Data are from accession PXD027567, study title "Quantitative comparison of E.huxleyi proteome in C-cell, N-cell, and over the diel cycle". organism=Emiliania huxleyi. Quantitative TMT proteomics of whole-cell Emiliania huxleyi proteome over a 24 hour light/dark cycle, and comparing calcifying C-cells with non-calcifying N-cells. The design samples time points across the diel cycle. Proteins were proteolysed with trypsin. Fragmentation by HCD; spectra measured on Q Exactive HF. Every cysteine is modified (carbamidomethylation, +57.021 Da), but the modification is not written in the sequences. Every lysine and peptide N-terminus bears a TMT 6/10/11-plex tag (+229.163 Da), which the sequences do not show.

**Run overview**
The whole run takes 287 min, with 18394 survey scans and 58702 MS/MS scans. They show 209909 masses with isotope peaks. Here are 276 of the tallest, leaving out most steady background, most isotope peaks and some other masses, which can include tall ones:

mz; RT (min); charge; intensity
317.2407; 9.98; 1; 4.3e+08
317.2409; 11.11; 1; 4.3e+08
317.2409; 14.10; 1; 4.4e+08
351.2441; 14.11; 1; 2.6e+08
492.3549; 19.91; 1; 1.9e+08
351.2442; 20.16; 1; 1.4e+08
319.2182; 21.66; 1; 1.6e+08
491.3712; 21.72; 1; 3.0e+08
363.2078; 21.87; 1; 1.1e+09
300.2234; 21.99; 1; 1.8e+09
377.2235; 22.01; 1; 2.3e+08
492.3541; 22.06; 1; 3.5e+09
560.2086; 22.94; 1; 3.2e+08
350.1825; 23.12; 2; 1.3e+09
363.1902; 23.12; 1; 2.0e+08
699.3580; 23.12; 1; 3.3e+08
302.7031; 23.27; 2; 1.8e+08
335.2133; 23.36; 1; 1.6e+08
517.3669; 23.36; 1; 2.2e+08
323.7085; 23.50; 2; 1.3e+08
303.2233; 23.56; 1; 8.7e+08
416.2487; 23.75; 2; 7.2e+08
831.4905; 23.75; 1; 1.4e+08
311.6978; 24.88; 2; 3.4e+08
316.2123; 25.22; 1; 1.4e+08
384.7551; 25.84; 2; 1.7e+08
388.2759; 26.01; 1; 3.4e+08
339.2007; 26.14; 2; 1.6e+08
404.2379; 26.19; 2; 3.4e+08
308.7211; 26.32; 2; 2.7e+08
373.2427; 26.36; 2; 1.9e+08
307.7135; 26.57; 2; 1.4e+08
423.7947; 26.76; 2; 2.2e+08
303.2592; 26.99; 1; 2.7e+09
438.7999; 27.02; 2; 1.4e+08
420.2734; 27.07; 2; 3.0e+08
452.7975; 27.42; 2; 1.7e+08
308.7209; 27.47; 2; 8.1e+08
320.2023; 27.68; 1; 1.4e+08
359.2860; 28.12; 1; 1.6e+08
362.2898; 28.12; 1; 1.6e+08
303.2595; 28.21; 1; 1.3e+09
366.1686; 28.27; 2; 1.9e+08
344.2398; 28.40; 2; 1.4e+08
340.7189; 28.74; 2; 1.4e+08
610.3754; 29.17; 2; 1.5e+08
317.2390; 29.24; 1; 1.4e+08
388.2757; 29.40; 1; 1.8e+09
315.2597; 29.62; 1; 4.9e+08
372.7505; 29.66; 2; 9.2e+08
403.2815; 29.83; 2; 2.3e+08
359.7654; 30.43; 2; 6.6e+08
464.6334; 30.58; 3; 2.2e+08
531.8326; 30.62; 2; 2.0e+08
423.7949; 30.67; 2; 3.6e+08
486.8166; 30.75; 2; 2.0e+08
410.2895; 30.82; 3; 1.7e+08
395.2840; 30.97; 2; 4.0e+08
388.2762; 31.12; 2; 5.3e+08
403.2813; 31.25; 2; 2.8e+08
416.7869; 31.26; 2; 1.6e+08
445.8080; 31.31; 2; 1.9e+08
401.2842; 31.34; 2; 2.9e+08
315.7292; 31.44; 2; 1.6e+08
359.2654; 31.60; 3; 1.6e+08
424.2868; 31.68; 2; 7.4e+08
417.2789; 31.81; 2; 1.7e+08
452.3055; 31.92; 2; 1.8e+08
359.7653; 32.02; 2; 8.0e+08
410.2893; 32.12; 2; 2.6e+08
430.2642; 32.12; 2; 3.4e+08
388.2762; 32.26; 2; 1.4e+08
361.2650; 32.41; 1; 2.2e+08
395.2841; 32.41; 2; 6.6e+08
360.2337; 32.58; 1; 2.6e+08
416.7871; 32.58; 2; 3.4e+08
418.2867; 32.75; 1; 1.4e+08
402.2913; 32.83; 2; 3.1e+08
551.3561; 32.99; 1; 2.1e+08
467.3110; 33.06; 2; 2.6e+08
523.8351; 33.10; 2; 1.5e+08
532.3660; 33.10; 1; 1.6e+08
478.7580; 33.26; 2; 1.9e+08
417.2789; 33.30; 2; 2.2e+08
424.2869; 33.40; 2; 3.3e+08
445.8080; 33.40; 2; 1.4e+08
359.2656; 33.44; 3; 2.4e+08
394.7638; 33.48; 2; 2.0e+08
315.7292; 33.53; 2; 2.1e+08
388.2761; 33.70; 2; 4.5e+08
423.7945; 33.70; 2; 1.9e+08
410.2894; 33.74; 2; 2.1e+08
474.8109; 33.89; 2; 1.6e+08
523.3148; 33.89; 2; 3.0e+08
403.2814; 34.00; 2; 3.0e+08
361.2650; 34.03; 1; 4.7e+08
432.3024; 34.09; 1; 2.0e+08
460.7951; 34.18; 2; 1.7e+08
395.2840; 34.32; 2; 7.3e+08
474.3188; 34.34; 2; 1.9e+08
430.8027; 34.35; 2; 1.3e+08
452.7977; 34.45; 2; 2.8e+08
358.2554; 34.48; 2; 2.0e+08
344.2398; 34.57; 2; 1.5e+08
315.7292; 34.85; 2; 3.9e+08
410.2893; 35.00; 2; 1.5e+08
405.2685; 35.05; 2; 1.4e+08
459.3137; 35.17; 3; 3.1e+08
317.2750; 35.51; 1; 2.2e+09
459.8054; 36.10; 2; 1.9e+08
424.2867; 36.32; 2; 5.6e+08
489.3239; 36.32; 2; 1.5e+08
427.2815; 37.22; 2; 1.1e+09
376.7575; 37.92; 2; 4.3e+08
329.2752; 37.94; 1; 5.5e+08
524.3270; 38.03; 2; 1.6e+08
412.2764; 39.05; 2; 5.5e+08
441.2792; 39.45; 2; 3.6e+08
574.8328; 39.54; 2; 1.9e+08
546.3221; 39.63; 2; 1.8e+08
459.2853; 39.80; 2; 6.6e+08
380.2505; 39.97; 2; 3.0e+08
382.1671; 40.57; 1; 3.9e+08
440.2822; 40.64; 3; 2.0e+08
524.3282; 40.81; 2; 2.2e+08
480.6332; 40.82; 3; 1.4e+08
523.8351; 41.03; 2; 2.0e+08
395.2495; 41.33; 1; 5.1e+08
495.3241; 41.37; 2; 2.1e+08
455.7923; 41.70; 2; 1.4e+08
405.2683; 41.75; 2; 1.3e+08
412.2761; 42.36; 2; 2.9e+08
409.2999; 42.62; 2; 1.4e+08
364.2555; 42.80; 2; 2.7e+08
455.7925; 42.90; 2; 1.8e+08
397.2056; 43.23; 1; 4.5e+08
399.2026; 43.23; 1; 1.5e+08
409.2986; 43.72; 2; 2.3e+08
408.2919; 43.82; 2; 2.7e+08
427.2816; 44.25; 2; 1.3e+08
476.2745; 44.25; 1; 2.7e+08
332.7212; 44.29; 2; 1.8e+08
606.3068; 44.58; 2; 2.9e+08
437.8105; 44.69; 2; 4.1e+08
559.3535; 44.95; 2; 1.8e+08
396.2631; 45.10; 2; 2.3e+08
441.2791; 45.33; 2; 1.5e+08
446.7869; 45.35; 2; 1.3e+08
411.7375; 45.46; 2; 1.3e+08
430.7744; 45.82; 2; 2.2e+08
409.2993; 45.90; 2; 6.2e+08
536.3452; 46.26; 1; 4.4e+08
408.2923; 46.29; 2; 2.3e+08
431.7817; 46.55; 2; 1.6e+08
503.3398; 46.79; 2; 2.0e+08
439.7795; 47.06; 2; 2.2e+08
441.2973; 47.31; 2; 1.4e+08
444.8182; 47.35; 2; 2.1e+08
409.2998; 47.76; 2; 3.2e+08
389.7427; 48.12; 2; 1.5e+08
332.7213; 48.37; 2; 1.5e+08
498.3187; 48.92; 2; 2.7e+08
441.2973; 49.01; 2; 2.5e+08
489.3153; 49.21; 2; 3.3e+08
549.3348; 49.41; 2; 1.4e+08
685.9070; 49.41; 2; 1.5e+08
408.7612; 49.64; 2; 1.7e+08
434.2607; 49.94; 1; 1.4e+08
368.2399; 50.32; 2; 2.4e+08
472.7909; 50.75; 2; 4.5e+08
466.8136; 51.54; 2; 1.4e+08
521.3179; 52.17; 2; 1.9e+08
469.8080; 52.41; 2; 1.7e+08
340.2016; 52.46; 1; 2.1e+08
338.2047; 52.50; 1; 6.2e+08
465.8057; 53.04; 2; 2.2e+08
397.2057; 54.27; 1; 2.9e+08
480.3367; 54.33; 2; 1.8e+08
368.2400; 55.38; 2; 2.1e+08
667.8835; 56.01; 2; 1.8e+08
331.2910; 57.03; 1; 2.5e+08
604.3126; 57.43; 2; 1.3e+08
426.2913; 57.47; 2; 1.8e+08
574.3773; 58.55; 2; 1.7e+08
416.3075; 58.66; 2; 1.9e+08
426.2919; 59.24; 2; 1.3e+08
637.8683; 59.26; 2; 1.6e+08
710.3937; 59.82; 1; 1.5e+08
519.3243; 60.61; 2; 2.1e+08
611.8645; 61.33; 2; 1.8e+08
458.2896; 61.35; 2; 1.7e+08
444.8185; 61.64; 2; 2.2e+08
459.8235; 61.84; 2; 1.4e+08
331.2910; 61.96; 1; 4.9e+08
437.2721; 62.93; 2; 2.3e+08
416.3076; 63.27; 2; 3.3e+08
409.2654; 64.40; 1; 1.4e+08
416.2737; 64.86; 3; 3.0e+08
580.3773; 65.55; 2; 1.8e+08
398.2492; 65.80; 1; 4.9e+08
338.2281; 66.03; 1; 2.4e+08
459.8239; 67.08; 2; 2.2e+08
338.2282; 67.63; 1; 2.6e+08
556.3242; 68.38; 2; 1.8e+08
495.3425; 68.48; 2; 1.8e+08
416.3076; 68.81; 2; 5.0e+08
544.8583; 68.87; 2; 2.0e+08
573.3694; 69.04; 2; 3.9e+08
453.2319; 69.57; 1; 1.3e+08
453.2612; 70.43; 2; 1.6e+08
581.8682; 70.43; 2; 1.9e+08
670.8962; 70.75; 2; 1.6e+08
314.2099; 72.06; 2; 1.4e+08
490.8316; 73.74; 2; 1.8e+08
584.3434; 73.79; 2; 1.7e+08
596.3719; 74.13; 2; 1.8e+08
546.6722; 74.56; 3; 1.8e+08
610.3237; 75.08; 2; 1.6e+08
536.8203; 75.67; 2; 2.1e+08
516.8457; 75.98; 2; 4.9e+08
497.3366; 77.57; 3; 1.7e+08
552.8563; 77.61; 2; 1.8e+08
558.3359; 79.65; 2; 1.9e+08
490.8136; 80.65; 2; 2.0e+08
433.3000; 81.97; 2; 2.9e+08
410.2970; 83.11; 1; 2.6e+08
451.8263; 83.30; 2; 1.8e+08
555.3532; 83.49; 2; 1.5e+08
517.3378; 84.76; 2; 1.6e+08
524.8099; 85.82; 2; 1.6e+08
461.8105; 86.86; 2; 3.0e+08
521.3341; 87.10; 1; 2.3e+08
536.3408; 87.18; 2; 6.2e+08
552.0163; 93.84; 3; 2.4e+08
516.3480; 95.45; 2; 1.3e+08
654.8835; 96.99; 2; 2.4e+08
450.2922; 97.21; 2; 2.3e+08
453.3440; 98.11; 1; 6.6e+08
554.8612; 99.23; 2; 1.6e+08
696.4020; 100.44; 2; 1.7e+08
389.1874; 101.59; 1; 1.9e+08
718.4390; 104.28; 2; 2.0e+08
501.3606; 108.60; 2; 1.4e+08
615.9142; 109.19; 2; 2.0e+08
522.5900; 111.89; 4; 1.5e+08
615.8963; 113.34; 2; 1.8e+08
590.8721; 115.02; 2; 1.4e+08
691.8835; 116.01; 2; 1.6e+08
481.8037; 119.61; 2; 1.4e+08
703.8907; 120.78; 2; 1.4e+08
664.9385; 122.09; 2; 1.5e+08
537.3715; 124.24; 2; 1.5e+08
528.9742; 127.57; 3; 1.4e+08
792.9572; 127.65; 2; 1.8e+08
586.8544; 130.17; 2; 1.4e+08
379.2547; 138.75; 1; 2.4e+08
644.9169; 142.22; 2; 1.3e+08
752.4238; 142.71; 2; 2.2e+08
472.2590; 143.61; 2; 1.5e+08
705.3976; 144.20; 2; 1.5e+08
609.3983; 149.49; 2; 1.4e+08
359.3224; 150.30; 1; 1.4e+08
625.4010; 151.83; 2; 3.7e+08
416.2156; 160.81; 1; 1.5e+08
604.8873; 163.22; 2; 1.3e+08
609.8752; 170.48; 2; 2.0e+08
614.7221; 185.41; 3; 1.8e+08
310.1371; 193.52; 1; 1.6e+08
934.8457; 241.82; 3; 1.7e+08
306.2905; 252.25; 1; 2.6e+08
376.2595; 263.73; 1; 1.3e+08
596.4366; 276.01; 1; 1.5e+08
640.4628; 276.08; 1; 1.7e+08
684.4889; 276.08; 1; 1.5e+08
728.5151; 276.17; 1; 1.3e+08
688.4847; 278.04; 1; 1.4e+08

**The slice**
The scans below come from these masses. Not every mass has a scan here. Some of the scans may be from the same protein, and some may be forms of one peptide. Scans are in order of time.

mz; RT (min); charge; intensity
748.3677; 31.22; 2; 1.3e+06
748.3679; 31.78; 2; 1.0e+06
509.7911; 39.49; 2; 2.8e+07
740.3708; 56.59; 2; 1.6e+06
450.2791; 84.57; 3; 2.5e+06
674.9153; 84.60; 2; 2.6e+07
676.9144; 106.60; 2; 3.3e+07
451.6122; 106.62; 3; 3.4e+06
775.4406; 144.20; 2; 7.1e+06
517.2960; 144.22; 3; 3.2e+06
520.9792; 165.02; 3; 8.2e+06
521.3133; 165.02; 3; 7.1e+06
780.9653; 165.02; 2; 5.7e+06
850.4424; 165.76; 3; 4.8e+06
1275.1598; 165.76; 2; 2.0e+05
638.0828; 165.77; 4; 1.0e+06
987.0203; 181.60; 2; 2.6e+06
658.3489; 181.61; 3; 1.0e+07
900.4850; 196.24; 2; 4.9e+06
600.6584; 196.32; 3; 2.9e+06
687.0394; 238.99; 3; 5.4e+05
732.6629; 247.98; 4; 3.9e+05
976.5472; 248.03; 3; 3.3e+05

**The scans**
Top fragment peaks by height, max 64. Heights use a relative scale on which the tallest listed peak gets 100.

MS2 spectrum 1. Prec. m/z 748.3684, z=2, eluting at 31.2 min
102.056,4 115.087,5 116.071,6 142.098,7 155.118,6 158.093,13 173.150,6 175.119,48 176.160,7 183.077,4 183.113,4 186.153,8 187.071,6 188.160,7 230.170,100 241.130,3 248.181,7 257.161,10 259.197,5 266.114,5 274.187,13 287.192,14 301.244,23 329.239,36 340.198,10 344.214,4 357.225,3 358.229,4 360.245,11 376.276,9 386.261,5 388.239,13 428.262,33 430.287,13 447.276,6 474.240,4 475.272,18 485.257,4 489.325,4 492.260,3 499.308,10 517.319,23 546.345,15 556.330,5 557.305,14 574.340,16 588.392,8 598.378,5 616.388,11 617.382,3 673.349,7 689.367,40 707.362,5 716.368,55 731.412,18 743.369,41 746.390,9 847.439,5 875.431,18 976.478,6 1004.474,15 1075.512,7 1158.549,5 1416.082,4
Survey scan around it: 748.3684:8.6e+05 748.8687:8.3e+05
Putative peptide: GTSVDGEEAM(+15.99)VR [near certain, 99%]
Ions assigned: y1 = 175.12 | y2 = 274.19 | y4 = 492.26 | b1 = 287.19 | b2 = 388.24 | b3 = 475.27 | b4 = 574.34 | b5 = 689.37 | b6 = 746.39 | b7 = 875.43 | b8 = 1004.47 | b9 = 1075.51 | y1-NH3 = 158.09 | y2-NH3 = 257.16 | y3-CH4SO = 357.23 | y4-CH4SO = 428.26 | y5-CH4SO = 557.31 | y7-CH4SO = 743.37 | b4-H2O = 556.33 | b10-CH4SO = 1158.55 | a1 = 259.20 | a2 = 360.25 | a3 = 447.28 | a4 = 546.35 | a7 = 847.44 | a8 = 976.48 | parent-CH4SO^2 = 716.37 | imm E = 102.06 | tag ion = 230.17

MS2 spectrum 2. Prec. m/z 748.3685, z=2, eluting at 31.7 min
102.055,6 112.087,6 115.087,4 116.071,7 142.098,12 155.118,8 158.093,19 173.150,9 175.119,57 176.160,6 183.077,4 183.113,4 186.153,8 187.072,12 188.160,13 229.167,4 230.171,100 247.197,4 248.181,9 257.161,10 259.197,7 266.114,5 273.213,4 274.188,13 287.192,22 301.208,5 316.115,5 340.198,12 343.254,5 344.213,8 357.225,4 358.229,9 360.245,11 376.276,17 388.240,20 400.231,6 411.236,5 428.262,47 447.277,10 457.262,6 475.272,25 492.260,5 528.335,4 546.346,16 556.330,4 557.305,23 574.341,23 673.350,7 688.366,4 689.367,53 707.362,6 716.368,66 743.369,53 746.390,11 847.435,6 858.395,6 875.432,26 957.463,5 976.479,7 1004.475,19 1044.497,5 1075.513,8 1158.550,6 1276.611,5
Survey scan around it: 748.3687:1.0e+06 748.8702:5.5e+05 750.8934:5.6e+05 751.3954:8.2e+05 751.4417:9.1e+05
The same precursor as scan 1. Recurring here: scan 1's b5, b6, b7, b8, b9, y1, y2 and y4.
Putative peptide: GTSVDGEEAM(+15.99)VR [near certain, 99%]
Ions assigned: y1 = 175.12 | y2 = 274.19 | y4 = 492.26 | b1 = 287.19 | b2 = 388.24 | b3 = 475.27 | b4 = 574.34 | b5 = 689.37 | b6 = 746.39 | b7 = 875.43 | b8 = 1004.48 | b9 = 1075.51 | y1-NH3 = 158.09 | y2-NH3 = 257.16 | y3-CH4SO = 357.23 | y4-CH4SO = 428.26 | y5-CH4SO = 557.31 | y7-CH4SO = 743.37 | y8-CH4SO = 858.40 | y9-CH4SO = 957.46 | y10-CH4SO = 1044.50 | b3-H2O = 457.26 | b4-H2O = 556.33 | b10-CH4SO = 1158.55 | a1 = 259.20 | a2 = 360.25 | a3 = 447.28 | a4 = 546.35 | a7 = 847.44 | a8 = 976.48 | parent-CH4SO^2 = 716.37 | GEE internal = 316.12 | imm E = 102.06 | imm R-NH3 = 112.09 | tag ion = 230.17

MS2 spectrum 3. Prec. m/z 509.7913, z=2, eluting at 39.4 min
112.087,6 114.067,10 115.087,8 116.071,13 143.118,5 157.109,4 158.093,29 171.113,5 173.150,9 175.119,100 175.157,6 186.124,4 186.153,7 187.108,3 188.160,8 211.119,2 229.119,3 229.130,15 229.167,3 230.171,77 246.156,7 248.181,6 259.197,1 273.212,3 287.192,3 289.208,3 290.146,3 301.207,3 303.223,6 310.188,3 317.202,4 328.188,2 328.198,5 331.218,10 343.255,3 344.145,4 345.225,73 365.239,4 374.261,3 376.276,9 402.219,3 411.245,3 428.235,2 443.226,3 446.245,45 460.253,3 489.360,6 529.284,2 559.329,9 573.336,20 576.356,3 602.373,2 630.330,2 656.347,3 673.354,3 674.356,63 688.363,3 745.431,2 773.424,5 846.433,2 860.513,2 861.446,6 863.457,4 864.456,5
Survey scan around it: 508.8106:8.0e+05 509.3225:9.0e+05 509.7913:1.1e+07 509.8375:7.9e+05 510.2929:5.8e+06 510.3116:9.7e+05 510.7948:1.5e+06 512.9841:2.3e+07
Putative peptide: TDIDVAR [near certain, 99%]
Ions assigned: y1 = 175.12 | y2 = 246.16 | y3 = 345.23 | y4 = 460.25 | y5 = 573.34 | y6 = 688.36 | b1 = 331.22 | b2 = 446.25 | b3 = 559.33 | b4 = 674.36 | b5 = 773.42 | y1-H2O = 157.11 | y1-NH3 = 158.09 | y2-NH3 = 229.13 | y3-NH3 = 328.20 | y4-NH3 = 443.23 | b2-H2O = 428.24 | b4-H2O = 656.35 | a1 = 303.22 | a5 = 745.43 | VA-CO internal = 143.12 | VA internal = 171.11 | DI internal = 229.12 | IDV internal = 328.19 | DID internal = 344.15 | imm R-NH3 = 112.09 | tag ion = 230.17

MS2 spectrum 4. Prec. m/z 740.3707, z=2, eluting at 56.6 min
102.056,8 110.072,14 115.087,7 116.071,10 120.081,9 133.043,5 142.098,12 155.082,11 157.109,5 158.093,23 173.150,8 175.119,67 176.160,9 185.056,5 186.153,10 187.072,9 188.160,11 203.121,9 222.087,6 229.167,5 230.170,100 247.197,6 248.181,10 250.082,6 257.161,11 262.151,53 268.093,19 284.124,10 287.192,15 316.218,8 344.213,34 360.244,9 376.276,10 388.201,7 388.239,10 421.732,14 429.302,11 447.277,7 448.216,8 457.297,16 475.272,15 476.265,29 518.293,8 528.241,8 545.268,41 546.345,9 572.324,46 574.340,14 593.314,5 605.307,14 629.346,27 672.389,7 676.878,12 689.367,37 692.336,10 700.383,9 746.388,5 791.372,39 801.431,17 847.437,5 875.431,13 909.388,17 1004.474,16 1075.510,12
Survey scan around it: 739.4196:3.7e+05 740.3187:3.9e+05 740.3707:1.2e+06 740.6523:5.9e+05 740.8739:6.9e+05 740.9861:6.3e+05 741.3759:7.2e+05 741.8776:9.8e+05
Relative to scan 1, the neutral mass is about 16.00 Da lighter. The peaks in common include that scan's b3, b4, b5, b6, b7, b8, b9 and y1. Moved by the same mass: that scan's y4 to 476.27.
Putative peptide: GTSVDGEEAMVR [near certain, 99%]
Ions assigned: y1 = 175.12 | y4 = 476.27 | y5 = 605.31 | y7 = 791.37 | b1 = 287.19 | b2 = 388.24 | b3 = 475.27 | b4 = 574.34 | b5 = 689.37 | b6 = 746.39 | b7 = 875.43 | b8 = 1004.47 | b9 = 1075.51 | y1-H2O = 157.11 | y1-NH3 = 158.09 | y2-NH3 = 257.16 | y3-NH3 = 388.20 | a2 = 360.24 | a3 = 447.28 | a4 = 546.35 | a7 = 847.44 | imm E = 102.06 | tag ion = 230.17
Probable second peptide in the scan: NLDGAM(+15.99)SDM(+15.99)NGCFPGESR (3+), giving y2 = 262.15 | y4 = 448.22 | b2 = 457.30 | y5 = 545.27 | b3 = 572.32 | b4 = 629.35 | y6 = 692.34 | b5 = 700.38 | y8 = 909.39

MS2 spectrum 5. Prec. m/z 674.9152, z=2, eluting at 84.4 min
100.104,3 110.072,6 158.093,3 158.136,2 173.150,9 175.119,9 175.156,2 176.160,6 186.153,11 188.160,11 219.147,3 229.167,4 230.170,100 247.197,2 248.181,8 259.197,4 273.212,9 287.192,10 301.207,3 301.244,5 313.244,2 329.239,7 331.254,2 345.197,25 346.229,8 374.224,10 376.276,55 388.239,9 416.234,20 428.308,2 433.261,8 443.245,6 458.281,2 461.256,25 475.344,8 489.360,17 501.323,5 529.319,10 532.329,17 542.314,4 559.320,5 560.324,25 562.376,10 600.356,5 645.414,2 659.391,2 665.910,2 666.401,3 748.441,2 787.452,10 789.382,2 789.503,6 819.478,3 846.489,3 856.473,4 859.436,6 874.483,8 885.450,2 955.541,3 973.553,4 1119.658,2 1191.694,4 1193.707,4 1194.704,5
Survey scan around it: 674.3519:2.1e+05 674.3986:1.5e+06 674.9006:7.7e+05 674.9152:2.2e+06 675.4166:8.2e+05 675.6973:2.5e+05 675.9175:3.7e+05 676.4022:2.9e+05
Putative peptide: GSSVLNSVK [near certain, 99%]
Ions assigned: y1 = 376.28 | y2 = 475.34 | y3 = 562.38 | y5 = 789.50 | b1 = 287.19 | b2 = 374.22 | b3 = 461.26 | b4 = 560.32 | b6 = 787.45 | b7 = 874.48 | b8 = 973.55 | y4-NH3 = 659.39 | b3-H2O = 443.25 | b4-H2O = 542.31 | b7-H2O = 856.47 | b8-H2O = 955.54 | a1 = 259.20 | a2 = 346.23 | a3 = 433.26 | a4 = 532.33 | a7 = 846.49 | parent-H2O^2 = 665.91 | parent-NH3^2 = 666.40 | tag ion = 230.17
Probable second peptide in the scan: DAIASGDLK (2+), giving b2 = 416.23 | y2 = 489.36 | b3 = 529.32 | b4 = 600.36 | y5 = 748.44 | y6 = 819.48 | b7 = 859.44

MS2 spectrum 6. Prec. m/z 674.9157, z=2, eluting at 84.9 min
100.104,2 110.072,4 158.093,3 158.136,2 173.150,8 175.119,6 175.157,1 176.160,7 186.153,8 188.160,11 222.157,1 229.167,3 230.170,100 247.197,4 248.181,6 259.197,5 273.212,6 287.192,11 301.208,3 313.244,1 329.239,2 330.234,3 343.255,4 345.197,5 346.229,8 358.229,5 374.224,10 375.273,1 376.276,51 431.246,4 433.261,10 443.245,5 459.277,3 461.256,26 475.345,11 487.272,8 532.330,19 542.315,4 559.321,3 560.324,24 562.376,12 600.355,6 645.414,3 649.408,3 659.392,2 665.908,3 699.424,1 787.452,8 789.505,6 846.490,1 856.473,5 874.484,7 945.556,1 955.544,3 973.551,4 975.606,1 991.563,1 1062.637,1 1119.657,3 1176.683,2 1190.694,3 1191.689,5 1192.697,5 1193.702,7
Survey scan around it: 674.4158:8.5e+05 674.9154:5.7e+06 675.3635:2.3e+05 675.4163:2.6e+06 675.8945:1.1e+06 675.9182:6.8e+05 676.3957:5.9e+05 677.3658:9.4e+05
The same precursor as scan 5. Recurring here: scan 5's b4, b6, b7, b8, y1, y2, y3 and y5.
Putative peptide: GSSVLNSVK [near certain, 99%]
Ions assigned: y1 = 376.28 | y2 = 475.35 | y3 = 562.38 | y5 = 789.51 | y7 = 975.61 | y8 = 1062.64 | b1 = 287.19 | b2 = 374.22 | b3 = 461.26 | b4 = 560.32 | b6 = 787.45 | b7 = 874.48 | b8 = 973.55 | y4-NH3 = 659.39 | b3-H2O = 443.25 | b4-H2O = 542.32 | b7-H2O = 856.47 | b8-H2O = 955.54 | a1 = 259.20 | a2 = 346.23 | a3 = 433.26 | a4 = 532.33 | a7 = 846.49 | a8 = 945.56 | parent-H2O^2 = 665.91 | tag ion = 230.17

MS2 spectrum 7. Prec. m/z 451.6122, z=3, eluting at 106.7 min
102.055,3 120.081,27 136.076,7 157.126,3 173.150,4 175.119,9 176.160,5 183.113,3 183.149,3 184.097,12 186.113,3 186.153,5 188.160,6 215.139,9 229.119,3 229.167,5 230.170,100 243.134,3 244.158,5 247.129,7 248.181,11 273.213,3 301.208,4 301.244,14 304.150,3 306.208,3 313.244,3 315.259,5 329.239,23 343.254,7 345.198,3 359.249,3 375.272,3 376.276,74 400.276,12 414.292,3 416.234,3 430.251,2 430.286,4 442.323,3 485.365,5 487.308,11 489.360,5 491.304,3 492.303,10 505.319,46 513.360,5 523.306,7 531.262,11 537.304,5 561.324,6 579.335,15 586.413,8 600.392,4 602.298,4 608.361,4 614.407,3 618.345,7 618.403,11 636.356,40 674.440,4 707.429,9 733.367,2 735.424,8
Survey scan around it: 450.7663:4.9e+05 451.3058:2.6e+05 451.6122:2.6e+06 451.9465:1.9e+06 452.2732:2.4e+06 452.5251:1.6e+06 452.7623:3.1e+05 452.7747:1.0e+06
Putative peptide: VYSGVIEK [near certain, 99%]
Ions assigned: y1 = 376.28 | y2 = 505.32 | y3 = 618.40 | b1 = 329.24 | b2 = 492.30 | b3 = 579.34 | b4 = 636.36 | b5 = 735.42 | y1-NH3 = 359.25 | y2-H2O = 487.31 | y2-H2O^2 = 244.16 | y3-H2O = 600.39 | b3-H2O = 561.32 | b4-H2O = 618.35 | a1 = 301.24 | a4 = 608.36 | a5 = 707.43 | IE-CO internal = 215.14 | IE internal = 243.13 | imm E = 102.06 | imm Y = 136.08 | tag ion = 230.17

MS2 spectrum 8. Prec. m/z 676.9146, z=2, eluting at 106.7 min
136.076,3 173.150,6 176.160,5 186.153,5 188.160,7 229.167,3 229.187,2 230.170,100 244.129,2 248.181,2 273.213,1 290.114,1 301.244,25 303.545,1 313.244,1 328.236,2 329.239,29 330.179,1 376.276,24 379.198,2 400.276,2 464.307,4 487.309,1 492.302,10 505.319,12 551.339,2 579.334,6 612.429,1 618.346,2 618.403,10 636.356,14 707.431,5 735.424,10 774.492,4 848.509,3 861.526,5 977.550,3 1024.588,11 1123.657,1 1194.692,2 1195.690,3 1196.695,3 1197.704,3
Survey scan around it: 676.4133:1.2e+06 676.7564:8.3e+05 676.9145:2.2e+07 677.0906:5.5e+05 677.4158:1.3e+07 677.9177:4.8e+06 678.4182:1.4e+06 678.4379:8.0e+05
The same neutral mass as scan 7, at another charge and at about the same time. Shared peaks include scan 7's b1, b2, b3, b4, b5, y1, y2 and y3.
Putative peptide: VYSGVIEK [near certain, 99%]
Ions assigned: y1 = 376.28 | y2 = 505.32 | y3 = 618.40 | y5 = 774.49 | y6 = 861.53 | y7 = 1024.59 | b1 = 329.24 | b2 = 492.30 | b3 = 579.33 | b4 = 636.36 | b5 = 735.42 | b6 = 848.51 | b7 = 977.55 | y2-H2O = 487.31 | b4-H2O = 618.35 | a1 = 301.24 | a2 = 464.31 | a3 = 551.34 | a5 = 707.43 | SGV internal = 244.13 | imm Y = 136.08 | tag ion = 230.17

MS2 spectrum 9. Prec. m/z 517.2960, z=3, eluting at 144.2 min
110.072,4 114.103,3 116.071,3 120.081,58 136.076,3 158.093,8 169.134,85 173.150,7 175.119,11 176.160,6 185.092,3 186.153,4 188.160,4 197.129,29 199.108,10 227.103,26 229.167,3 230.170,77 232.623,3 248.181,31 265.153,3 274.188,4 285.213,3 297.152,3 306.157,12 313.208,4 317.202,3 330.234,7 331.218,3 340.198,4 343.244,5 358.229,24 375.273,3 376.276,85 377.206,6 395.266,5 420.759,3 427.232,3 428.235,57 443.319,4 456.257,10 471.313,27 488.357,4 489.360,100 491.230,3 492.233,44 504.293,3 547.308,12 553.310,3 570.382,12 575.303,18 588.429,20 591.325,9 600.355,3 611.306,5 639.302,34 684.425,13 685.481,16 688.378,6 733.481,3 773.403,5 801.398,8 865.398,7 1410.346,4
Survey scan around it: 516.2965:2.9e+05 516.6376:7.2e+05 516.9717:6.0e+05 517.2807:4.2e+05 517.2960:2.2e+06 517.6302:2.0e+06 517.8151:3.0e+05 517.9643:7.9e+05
Putative peptide: M(+15.99)DFPEPVIK [near certain, 99%]
Ions assigned: y1 = 376.28 | y2 = 489.36 | y3 = 588.43 | y4 = 685.48 | y4^2 = 343.24 | b1 = 377.21 | b2 = 492.23 | b3 = 639.30 | b5 = 865.40 | b2-CH4SO = 428.24 | b3-CH4SO = 575.30 | b5-CH4SO = 801.40 | a3 = 611.31 | imm F = 120.08 | tag ion = 230.17

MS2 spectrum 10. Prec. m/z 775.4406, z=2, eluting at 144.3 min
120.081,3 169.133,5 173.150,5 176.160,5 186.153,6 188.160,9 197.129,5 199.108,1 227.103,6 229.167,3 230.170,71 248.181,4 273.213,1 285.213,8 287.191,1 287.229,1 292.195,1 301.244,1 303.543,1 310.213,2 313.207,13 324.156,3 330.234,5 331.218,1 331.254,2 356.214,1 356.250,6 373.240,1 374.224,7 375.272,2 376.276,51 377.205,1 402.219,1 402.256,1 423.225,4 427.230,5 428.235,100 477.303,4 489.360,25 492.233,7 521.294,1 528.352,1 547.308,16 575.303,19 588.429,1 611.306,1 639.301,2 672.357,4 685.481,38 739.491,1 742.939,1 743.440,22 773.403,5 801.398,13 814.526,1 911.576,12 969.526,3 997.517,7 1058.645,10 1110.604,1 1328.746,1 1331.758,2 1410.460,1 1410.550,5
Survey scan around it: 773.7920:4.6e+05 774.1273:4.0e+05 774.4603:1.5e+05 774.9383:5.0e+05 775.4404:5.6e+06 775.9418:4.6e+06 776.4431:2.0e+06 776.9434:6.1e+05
The same neutral mass as scan 9, in a different charge state and at about the same time. Shared peaks include that scan's b1, b2, b3, y1, y2, y3 and y4.
Putative peptide: M(+15.99)DFPEPVIK [near certain, 99%]
Ions assigned: y1 = 376.28 | y2 = 489.36 | y3 = 588.43 | y4 = 685.48 | y5 = 814.53 | y6 = 911.58 | y7 = 1058.65 | b1 = 377.21 | b2 = 492.23 | b3 = 639.30 | b2-CH4SO = 428.24 | b3-CH4SO = 575.30 | b4-CH4SO = 672.36 | b5-CH4SO = 801.40 | b7-CH4SO = 997.52 | b8-CH4SO = 1110.60 | a3 = 611.31 | parent-CH4SO^2 = 743.44 | PVI internal = 310.21 | PEP internal = 324.16 | PEPV internal = 423.23 | imm F = 120.08 | tag ion = 230.17

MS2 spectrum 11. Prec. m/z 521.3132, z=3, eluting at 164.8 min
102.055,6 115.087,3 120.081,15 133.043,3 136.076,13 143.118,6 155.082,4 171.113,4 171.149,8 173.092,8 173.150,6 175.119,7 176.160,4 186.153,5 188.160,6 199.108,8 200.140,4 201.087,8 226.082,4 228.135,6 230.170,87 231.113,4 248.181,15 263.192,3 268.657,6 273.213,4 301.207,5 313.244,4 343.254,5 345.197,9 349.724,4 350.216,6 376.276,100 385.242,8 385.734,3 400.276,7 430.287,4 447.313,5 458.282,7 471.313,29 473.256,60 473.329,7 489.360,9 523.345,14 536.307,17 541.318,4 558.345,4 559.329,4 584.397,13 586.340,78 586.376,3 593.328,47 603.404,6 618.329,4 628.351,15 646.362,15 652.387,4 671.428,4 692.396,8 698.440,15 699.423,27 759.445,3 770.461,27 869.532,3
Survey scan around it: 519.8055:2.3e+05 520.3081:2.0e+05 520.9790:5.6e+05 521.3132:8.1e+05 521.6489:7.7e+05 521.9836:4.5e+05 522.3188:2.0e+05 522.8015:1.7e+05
Putative peptide: AGDIIAVVGCK picked at isotope +1 [near certain, 99%]
Ions assigned: y1 = 376.28 | y2 = 536.31 | y2^2 = 268.66 | y3 = 593.33 | y4 = 692.40 | b1 = 301.21 | b3 = 473.26 | b4 = 586.34 | b5 = 699.42 | b6 = 770.46 | b7 = 869.53 | a1 = 273.21 | a4 = 558.35 | a5 = 671.43 | AV-CO internal = 143.12 | AV internal = 171.11 | imm C(cam) = 133.04 | tag ion = 230.17

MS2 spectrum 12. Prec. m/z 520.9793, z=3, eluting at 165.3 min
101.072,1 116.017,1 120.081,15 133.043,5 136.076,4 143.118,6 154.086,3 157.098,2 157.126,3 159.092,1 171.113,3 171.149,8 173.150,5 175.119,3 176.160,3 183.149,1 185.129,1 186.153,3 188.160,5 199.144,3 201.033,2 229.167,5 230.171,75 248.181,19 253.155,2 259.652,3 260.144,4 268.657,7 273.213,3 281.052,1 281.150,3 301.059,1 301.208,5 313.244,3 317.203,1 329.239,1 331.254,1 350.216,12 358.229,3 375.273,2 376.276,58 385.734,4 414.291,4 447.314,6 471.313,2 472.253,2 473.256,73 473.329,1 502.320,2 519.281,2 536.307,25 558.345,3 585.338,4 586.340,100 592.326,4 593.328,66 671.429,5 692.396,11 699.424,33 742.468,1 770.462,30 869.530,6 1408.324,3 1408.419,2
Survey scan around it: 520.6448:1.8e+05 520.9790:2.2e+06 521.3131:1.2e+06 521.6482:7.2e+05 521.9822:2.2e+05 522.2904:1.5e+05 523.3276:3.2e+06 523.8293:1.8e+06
Putative peptide: AGDIIAVVGCK [near certain, 99%]
Ions assigned: y1 = 376.28 | y2 = 536.31 | y2^2 = 268.66 | y3 = 593.33 | y4 = 692.40 | b1 = 301.21 | b2 = 358.23 | b3 = 473.26 | b4 = 586.34 | b5 = 699.42 | b6 = 770.46 | b7 = 869.53 | y2-NH3 = 519.28 | y2-NH3^2 = 260.14 | a1 = 273.21 | a4 = 558.35 | a5 = 671.43 | a6 = 742.47 | AV-CO internal = 143.12 | VG internal = 157.10 | AV internal = 171.11 | VV-CO internal = 171.15 | IA internal = 185.13 | VV internal = 199.14 | imm C(cam) = 133.04 | tag ion = 230.17

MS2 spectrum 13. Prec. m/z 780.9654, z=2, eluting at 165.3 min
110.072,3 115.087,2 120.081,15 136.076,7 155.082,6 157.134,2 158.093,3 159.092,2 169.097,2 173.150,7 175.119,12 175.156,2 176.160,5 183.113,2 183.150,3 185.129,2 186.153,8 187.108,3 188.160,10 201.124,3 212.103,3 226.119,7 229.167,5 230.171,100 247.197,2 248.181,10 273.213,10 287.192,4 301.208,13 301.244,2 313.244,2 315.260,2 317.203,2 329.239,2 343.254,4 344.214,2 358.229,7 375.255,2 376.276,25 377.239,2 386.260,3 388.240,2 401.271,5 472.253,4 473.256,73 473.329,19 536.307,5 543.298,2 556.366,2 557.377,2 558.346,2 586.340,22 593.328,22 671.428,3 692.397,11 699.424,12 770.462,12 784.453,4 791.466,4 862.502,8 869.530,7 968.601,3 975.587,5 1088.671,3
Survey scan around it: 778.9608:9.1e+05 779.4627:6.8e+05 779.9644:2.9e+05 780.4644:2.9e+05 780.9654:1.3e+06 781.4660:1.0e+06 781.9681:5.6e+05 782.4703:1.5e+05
Same neutral mass as scan 12, in a different charge state and at about the same time. Recurring here: scan 12's b4, b5, b6, b7, y1, y2, y3 and y4.
Putative peptide: AGDIIAVVGCK [near certain, 99%]
Ions assigned: y1 = 376.28 | y2 = 536.31 | y3 = 593.33 | y4 = 692.40 | y5 = 791.47 | y6 = 862.50 | y7 = 975.59 | y8 = 1088.67 | b1 = 301.21 | b2 = 358.23 | b3 = 473.26 | b4 = 586.34 | b5 = 699.42 | b6 = 770.46 | b7 = 869.53 | b8 = 968.60 | a1 = 273.21 | a4 = 558.35 | a5 = 671.43 | IA-CO internal = 157.13 | IA internal = 185.13 | tag ion = 230.17

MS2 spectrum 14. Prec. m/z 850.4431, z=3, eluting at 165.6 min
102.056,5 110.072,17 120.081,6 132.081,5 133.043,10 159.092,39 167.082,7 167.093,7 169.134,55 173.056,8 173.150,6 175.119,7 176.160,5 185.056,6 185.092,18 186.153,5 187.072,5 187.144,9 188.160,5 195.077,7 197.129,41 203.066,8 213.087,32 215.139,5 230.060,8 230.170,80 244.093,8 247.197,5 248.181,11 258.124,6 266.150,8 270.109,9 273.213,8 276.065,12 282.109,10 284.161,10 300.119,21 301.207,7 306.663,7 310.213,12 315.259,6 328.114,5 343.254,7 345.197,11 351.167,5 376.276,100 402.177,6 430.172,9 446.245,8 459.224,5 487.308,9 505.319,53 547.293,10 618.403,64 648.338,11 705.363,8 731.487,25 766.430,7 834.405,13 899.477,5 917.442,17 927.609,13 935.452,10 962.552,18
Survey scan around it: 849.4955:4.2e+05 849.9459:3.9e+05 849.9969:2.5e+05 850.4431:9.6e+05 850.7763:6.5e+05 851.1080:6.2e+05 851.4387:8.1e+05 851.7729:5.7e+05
Putative peptide: DTTTGETLCDPDSPVILEK [near certain, 99%]
Ions assigned: y1 = 376.28 | y2 = 505.32 | y3 = 618.40 | y4 = 731.49 | y6 = 927.61 | b1 = 345.20 | b2 = 446.25 | b3 = 547.29 | b4 = 648.34 | b5 = 705.36 | b6 = 834.41 | b7 = 935.45 | y2-H2O = 487.31 | b7-H2O = 917.44 | SPV-H2O internal = 266.15 | PDS-H2O internal = 282.11 | SPV internal = 284.16 | PDS internal = 300.12 | PVI internal = 310.21 | DPD internal = 328.11 | imm E = 102.06 | imm C(cam) = 133.04 | tag ion = 230.17

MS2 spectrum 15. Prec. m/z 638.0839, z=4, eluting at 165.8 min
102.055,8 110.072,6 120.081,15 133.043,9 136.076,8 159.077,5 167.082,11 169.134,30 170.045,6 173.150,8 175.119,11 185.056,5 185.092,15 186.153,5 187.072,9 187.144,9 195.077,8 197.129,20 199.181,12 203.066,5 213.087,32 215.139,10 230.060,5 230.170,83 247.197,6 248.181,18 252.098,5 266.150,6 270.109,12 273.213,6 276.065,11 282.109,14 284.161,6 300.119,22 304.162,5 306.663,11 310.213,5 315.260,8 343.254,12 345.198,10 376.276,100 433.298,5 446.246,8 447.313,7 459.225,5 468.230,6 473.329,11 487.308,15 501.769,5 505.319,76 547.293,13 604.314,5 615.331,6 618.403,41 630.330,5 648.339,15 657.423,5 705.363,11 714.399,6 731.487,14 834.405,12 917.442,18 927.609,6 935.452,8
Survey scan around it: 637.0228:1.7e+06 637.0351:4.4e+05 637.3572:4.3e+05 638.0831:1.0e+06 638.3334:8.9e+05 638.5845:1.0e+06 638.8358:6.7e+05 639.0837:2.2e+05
The same neutral mass as scan 14, in a different charge state and at about the same time. Recurring here: scan 14's b5, b6, b7, y1, y2, y3, y4 and y6.
Putative peptide: DTTTGETLCDPDSPVILEK [near certain, 99%]
Ions assigned: y1 = 376.28 | y2 = 505.32 | y3 = 618.40 | y4 = 731.49 | y6 = 927.61 | b1 = 345.20 | b2 = 446.25 | b3 = 547.29 | b4 = 648.34 | b5 = 705.36 | b6 = 834.41 | b7 = 935.45 | y2-H2O = 487.31 | b4-H2O = 630.33 | b7-H2O = 917.44 | SPV-H2O internal = 266.15 | PDS-H2O internal = 282.11 | SPV internal = 284.16 | PDS internal = 300.12 | PVI internal = 310.21 | imm E = 102.06 | imm C(cam) = 133.04 | tag ion = 230.17

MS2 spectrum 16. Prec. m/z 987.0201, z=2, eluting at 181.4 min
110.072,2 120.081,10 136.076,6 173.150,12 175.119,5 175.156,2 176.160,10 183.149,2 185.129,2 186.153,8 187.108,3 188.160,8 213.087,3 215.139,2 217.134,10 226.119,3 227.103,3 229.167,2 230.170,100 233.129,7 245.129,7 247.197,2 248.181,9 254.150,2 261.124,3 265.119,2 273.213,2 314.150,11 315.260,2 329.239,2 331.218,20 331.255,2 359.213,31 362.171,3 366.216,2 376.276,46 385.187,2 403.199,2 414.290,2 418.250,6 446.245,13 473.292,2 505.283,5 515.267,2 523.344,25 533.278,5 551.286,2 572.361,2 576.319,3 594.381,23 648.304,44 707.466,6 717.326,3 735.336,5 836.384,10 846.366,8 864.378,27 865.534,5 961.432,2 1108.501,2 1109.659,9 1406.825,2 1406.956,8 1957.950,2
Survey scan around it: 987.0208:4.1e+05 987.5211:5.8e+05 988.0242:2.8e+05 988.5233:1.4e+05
Putative peptide: ESSDSEPFSALAFK [near certain, 99%]
Ions assigned: y1 = 376.28 | y2 = 523.34 | y3 = 594.38 | y4 = 707.47 | y6 = 865.53 | y8 = 1109.66 | b1 = 359.21 | b2 = 446.25 | b3 = 533.28 | b4 = 648.30 | b5 = 735.34 | b6 = 864.38 | b7 = 961.43 | b8 = 1108.50 | b3-H2O = 515.27 | b5-H2O = 717.33 | b6-H2O = 846.37 | a1 = 331.22 | a2 = 418.25 | a3 = 505.28 | a6 = 836.38 | AL internal = 185.13 | PF-CO internal = 217.13 | EP internal = 227.10 | PF internal = 245.13 | PFSA internal = 403.20 | imm F = 120.08 | tag ion = 230.17

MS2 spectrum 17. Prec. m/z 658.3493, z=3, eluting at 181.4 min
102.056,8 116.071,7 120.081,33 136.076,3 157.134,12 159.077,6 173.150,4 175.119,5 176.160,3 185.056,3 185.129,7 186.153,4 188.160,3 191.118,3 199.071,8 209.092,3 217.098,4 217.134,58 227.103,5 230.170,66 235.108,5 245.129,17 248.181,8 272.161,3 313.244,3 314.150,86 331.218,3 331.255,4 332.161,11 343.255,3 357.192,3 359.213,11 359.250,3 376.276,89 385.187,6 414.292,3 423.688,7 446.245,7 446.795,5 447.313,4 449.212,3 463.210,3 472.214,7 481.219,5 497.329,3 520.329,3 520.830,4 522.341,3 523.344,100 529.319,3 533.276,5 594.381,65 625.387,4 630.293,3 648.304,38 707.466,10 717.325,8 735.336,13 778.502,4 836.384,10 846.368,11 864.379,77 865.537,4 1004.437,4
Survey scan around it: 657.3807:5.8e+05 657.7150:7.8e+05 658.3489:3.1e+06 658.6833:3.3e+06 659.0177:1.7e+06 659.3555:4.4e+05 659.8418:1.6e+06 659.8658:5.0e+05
Same neutral mass as scan 16, at another charge and at about the same time. Shared peaks include scan 16's b4, b5, b6, y1, y2, y3, y4 and y6.
Putative peptide: ESSDSEPFSALAFK [near certain, 99%]
Ions assigned: y1 = 376.28 | y2 = 523.34 | y3 = 594.38 | y4 = 707.47 | y5 = 778.50 | y6 = 865.54 | b1 = 359.21 | b2 = 446.25 | b3 = 533.28 | b4 = 648.30 | b5 = 735.34 | b6 = 864.38 | y1-NH3 = 359.25 | b4-H2O = 630.29 | b5-H2O = 717.33 | b6-H2O = 846.37 | a1 = 331.22 | a6 = 836.38 | AL-CO internal = 157.13 | SA internal = 159.08 | AL internal = 185.13 | EP-H2O internal = 209.09 | FS-H2O internal = 217.10 | PF-CO internal = 217.13 | EP internal = 227.10 | FS internal = 235.11 | PF internal = 245.13 | SAL internal = 272.16 | PFS-H2O internal = 314.15 | PFS internal = 332.16 | imm E = 102.06 | imm F = 120.08 | tag ion = 230.17

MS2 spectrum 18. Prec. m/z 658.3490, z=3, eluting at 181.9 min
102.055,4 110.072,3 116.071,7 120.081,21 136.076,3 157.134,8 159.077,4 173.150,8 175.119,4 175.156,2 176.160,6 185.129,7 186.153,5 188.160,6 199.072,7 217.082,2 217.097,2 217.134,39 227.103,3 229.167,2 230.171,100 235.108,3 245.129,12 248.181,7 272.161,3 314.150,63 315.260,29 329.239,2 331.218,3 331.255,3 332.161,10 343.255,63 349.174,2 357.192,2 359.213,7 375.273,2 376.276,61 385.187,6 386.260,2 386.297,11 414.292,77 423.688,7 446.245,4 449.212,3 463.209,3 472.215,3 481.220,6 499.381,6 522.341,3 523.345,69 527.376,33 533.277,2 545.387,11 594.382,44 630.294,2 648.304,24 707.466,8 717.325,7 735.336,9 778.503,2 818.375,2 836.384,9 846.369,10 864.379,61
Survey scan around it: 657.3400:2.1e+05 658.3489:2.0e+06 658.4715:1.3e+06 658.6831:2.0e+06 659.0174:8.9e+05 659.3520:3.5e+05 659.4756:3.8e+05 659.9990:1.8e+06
Same neutral mass as scan 16, in a different charge state. Shared peaks include that scan's b3, b4, b5, b6, y1, y2, y3 and y4.
Putative peptide: ESSDSEPFSALAFK [near certain, 99%]
Ions assigned: y1 = 376.28 | y2 = 523.35 | y3 = 594.38 | y4 = 707.47 | y5 = 778.50 | b1 = 359.21 | b2 = 446.25 | b3 = 533.28 | b4 = 648.30 | b5 = 735.34 | b6 = 864.38 | b4-H2O = 630.29 | b5-H2O = 717.33 | b6-H2O = 846.37 | a1 = 331.22 | a6 = 836.38 | SAL internal = 272.16 | PFS-H2O internal = 314.15 | PFS internal = 332.16 | imm E = 102.06 | imm F = 120.08 | tag ion = 230.17

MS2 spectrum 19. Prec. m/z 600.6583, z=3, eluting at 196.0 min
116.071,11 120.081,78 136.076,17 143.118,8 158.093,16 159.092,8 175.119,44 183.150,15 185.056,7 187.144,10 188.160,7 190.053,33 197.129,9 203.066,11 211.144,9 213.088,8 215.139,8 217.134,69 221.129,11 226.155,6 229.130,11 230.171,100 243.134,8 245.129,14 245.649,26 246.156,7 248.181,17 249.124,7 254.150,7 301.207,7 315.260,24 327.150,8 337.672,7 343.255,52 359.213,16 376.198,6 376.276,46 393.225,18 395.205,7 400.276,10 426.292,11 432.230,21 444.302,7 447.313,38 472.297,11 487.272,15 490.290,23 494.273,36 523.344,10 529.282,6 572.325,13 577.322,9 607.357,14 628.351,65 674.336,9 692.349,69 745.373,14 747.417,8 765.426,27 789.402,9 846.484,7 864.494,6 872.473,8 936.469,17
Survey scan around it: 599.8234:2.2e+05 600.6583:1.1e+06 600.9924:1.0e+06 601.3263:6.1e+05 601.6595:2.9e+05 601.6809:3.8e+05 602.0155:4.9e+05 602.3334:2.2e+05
Putative peptide: IM(+15.99)SDPFVGTLTFAR [near certain, 99%]
Ions assigned: y1 = 175.12 | y2 = 246.16 | y3 = 393.23 | y4 = 494.27 | y5 = 607.36 | y7 = 765.43 | y8 = 864.49 | b1 = 343.26 | b2 = 490.29 | b3 = 577.32 | b4 = 692.35 | b5 = 789.40 | b6 = 936.47 | y1-NH3 = 158.09 | y2-NH3 = 229.13 | y3-NH3 = 376.20 | y7-H2O = 747.42 | y8-H2O = 846.48 | b2-CH4SO = 426.29 | b4-CH4SO = 628.35 | b4-H2O = 674.34 | b6-CH4SO = 872.47 | a1 = 315.26 | imm F = 120.08 | tag ion = 230.17

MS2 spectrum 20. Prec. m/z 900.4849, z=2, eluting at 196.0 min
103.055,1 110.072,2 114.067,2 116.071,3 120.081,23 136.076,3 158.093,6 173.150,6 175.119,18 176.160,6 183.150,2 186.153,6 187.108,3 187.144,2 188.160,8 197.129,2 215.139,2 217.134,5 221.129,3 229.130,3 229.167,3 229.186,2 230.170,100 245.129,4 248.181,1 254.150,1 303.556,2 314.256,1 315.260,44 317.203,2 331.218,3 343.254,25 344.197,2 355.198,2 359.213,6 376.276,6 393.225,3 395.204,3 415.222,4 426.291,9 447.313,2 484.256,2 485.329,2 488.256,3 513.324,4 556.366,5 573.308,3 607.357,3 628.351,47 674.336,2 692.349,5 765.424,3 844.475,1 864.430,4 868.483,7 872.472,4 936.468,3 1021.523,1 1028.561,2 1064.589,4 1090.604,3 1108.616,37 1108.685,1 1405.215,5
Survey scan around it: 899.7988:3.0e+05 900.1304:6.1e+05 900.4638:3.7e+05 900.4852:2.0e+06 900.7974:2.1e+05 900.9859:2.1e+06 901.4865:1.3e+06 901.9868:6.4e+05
The same neutral mass as scan 19, at another charge and at about the same time. Shared peaks include scan 19's b1, b4, b6, y1, y3, y5 and y7.
Putative peptide: IM(+15.99)SDPFVGTLTFAR [near certain, 99%]
Ions assigned: y1 = 175.12 | y3 = 393.23 | y5 = 607.36 | y7 = 765.42 | y10 = 1108.62 | b1 = 343.25 | b4 = 692.35 | b6 = 936.47 | y1-NH3 = 158.09 | y2-NH3 = 229.13 | y10-H2O = 1090.60 | b2-CH4SO = 426.29 | b3-CH4SO = 513.32 | b4-CH4SO = 628.35 | b4-H2O = 674.34 | b6-CH4SO = 872.47 | b8-CH4SO = 1028.56 | a1 = 315.26 | parent-CH4SO^2 = 868.48 | PFV internal = 344.20 | imm F = 120.08 | tag ion = 230.17

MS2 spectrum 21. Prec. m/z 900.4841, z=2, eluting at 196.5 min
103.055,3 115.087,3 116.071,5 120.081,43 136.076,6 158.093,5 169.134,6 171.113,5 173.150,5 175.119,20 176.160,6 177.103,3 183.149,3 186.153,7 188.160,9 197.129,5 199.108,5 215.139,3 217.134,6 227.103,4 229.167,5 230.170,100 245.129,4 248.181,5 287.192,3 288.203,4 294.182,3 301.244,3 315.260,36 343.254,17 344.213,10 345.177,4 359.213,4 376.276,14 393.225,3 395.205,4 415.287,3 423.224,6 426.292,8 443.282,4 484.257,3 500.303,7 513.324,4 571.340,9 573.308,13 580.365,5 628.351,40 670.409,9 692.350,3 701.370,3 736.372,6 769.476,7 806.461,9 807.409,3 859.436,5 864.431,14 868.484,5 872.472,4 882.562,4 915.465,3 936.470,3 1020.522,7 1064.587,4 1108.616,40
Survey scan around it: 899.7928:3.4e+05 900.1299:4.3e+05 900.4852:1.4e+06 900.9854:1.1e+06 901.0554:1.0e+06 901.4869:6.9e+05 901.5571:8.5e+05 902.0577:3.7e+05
Same neutral mass as scan 19, at another charge. The peaks in common include scan 19's b1, b4, b6, y1 and y3.
Putative peptide: IM(+15.99)SDPFVGTLTFAR [very likely, 90%]
Ions assigned: y1 = 175.12 | y3 = 393.23 | y10 = 1108.62 | b1 = 343.25 | b4 = 692.35 | b6 = 936.47 | y1-NH3 = 158.09 | b2-CH4SO = 426.29 | b3-CH4SO = 513.32 | b4-CH4SO = 628.35 | b6-CH4SO = 872.47 | a1 = 315.26 | parent-CH4SO^2 = 868.48 | imm F = 120.08 | tag ion = 230.17

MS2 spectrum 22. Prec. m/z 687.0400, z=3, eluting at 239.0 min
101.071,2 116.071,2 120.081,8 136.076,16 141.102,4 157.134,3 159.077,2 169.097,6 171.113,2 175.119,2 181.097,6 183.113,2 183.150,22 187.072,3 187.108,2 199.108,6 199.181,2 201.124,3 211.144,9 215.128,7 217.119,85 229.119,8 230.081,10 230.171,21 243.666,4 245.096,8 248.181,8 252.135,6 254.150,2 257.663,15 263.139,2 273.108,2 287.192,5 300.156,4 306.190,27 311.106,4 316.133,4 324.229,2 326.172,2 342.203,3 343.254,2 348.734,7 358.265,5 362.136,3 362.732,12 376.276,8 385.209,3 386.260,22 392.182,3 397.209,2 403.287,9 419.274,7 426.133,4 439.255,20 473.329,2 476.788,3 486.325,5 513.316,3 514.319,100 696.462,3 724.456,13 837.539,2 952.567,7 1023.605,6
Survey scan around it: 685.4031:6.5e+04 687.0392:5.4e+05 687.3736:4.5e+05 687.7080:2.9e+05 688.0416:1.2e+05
Putative peptide: GVQPLLDAIIDYM(+15.99)PAPT [near certain, 99%]
Ions assigned: y2 = 217.12 | y4 = 385.21 | b1 = 287.19 | b2 = 386.26 | b3 = 514.32 | b5 = 724.46 | b6 = 837.54 | b7 = 952.57 | b8 = 1023.61 | y2-H2O = 199.11 | a2 = 358.27 | a3 = 486.33 | a5 = 696.46 | PA-CO internal = 141.10 | DA-CO internal = 159.08 | PA internal = 169.10 | PL-CO internal = 183.15 | DA internal = 187.07 | LD-CO internal = 201.12 | PL internal = 211.14 | LD internal = 229.12 | M(+15.99)P internal = 245.10 | LDA internal = 300.16 | YM(+15.99) internal = 311.11 | M(+15.99)PA internal = 316.13 | PLL internal = 324.23 | LLD internal = 342.20 | IDY internal = 392.18 | DYM(+15.99) internal = 426.13 | PLLD internal = 439.26 | imm Q = 101.07 | imm Y = 136.08 | tag ion = 230.17

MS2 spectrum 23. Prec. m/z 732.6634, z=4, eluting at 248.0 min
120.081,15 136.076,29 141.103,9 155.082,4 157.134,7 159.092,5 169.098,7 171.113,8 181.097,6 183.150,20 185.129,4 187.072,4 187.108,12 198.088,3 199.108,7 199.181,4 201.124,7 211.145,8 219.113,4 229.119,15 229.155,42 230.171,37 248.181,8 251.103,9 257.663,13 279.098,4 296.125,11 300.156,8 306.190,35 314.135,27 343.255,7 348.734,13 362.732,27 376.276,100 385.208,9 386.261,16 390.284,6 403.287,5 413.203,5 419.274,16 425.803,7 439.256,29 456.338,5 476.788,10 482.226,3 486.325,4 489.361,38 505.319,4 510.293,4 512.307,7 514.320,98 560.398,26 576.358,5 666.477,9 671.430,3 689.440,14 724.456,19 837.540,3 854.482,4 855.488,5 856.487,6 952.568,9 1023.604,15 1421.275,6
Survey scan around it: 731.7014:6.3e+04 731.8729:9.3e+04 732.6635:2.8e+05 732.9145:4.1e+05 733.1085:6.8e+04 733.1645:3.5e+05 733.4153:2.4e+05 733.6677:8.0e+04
Against scan 22, this peptide measures about 868.53 Da heavier. Recurring here: that scan's b2, b3, b5, b6, b7 and b8.
Putative peptide: GVQPLLDAIIDYMPAPTDVEAIK [very likely, 90%]
Ions assigned: y1 = 376.28 | y2 = 489.36 | y3 = 560.40 | y4 = 689.44 | b2 = 386.26 | b3 = 514.32 | b5 = 724.46 | b6 = 837.54 | b7 = 952.57 | b8 = 1023.60 | y4-H2O = 671.43 | a3 = 486.33 | PA-CO internal = 141.10 | AI-CO internal = 157.13 | PA internal = 169.10 | PT-CO internal = 171.11 | PT-H2O internal = 181.10 | PL-CO internal = 183.15 | AI internal = 185.13 | DA internal = 187.07 | PT internal = 199.11 | LD-CO internal = 201.12 | PL internal = 211.15 | LD internal = 229.12 | DY-CO internal = 251.10 | DY internal = 279.10 | PTD-H2O internal = 296.13 | LDA internal = 300.16 | PTD internal = 314.14 | PTDV internal = 413.20 | PLLD internal = 439.26 | PAPTD internal = 482.23 | PLLDA internal = 510.29 | imm Y = 136.08 | tag ion = 230.17

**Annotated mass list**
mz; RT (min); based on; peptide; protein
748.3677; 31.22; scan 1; GTSVDGEEAM(+15.99)VR; Tr-type G domain-containing protein (A0A7S3RYX1)
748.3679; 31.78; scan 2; GTSVDGEEAM(+15.99)VR; Tr-type G domain-containing protein (A0A7S3RYX1)
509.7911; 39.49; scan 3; TDIDVAR; Tr-type G domain-containing protein (A0A7S3RYX1)
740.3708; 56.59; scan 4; GTSVDGEEAMVR; Tr-type G domain-containing protein (A0A7S3RYX1)
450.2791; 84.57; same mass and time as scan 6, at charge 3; GSSVLNSVK; Tr-type G domain-containing protein (A0A7S3RYX1)
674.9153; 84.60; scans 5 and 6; GSSVLNSVK; Tr-type G domain-containing protein (A0A7S3RYX1)
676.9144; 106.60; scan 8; VYSGVIEK; Tr-type G domain-containing protein (A0A7S3RYX1)
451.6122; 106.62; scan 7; VYSGVIEK; Tr-type G domain-containing protein (A0A7S3RYX1)
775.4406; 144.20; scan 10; M(+15.99)DFPEPVIK; Tr-type G domain-containing protein (A0A7S3RYX1)
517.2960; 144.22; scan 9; M(+15.99)DFPEPVIK; Tr-type G domain-containing protein (A0A7S3RYX1)
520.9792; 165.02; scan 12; AGDIIAVVGCK; Tr-type G domain-containing protein (A0A7S3RYX1)
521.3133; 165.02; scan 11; AGDIIAVVGCK picked at isotope +1; Tr-type G domain-containing protein (A0A7S3RYX1)
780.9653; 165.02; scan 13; AGDIIAVVGCK; Tr-type G domain-containing protein (A0A7S3RYX1)
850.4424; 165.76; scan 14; DTTTGETLCDPDSPVILEK; Tr-type G domain-containing protein (A0A7S3RYX1)
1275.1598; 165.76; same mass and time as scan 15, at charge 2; DTTTGETLCDPDSPVILEK; Tr-type G domain-containing protein (A0A7S3RYX1)
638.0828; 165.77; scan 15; DTTTGETLCDPDSPVILEK; Tr-type G domain-containing protein (A0A7S3RYX1)
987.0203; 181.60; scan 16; ESSDSEPFSALAFK; Tr-type G domain-containing protein (A0A7S3RYX1)
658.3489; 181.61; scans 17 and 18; ESSDSEPFSALAFK; Tr-type G domain-containing protein (A0A7S3RYX1)
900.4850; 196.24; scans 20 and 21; IM(+15.99)SDPFVGTLTFAR; Tr-type G domain-containing protein (A0A7S3RYX1)
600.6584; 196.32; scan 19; IM(+15.99)SDPFVGTLTFAR; Tr-type G domain-containing protein (A0A7S3RYX1)
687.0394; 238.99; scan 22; GVQPLLDAIIDYM(+15.99)PAPT; Tr-type G domain-containing protein (A0A7S3RYX1)
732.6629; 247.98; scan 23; GVQPLLDAIIDYMPAPTDVEAIK; Tr-type G domain-containing protein (A0A7S3RYX1)
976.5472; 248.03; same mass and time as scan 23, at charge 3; GVQPLLDAIIDYMPAPTDVEAIK; Tr-type G domain-containing protein (A0A7S3RYX1)

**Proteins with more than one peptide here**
- Scans 1, 2, 3, 4, 5, 6, 7, 8, 9, 10, 11, 12, 13, 14, 15, 16, 17, 18, 19, 20, 21, 22 and 23: 11 peptides of Tr-type G domain-containing protein (EHUX00137_LOCUS10795, A0A7S3RYX1). These scans cover residues 344-423 and 441-486 of its 780 residues.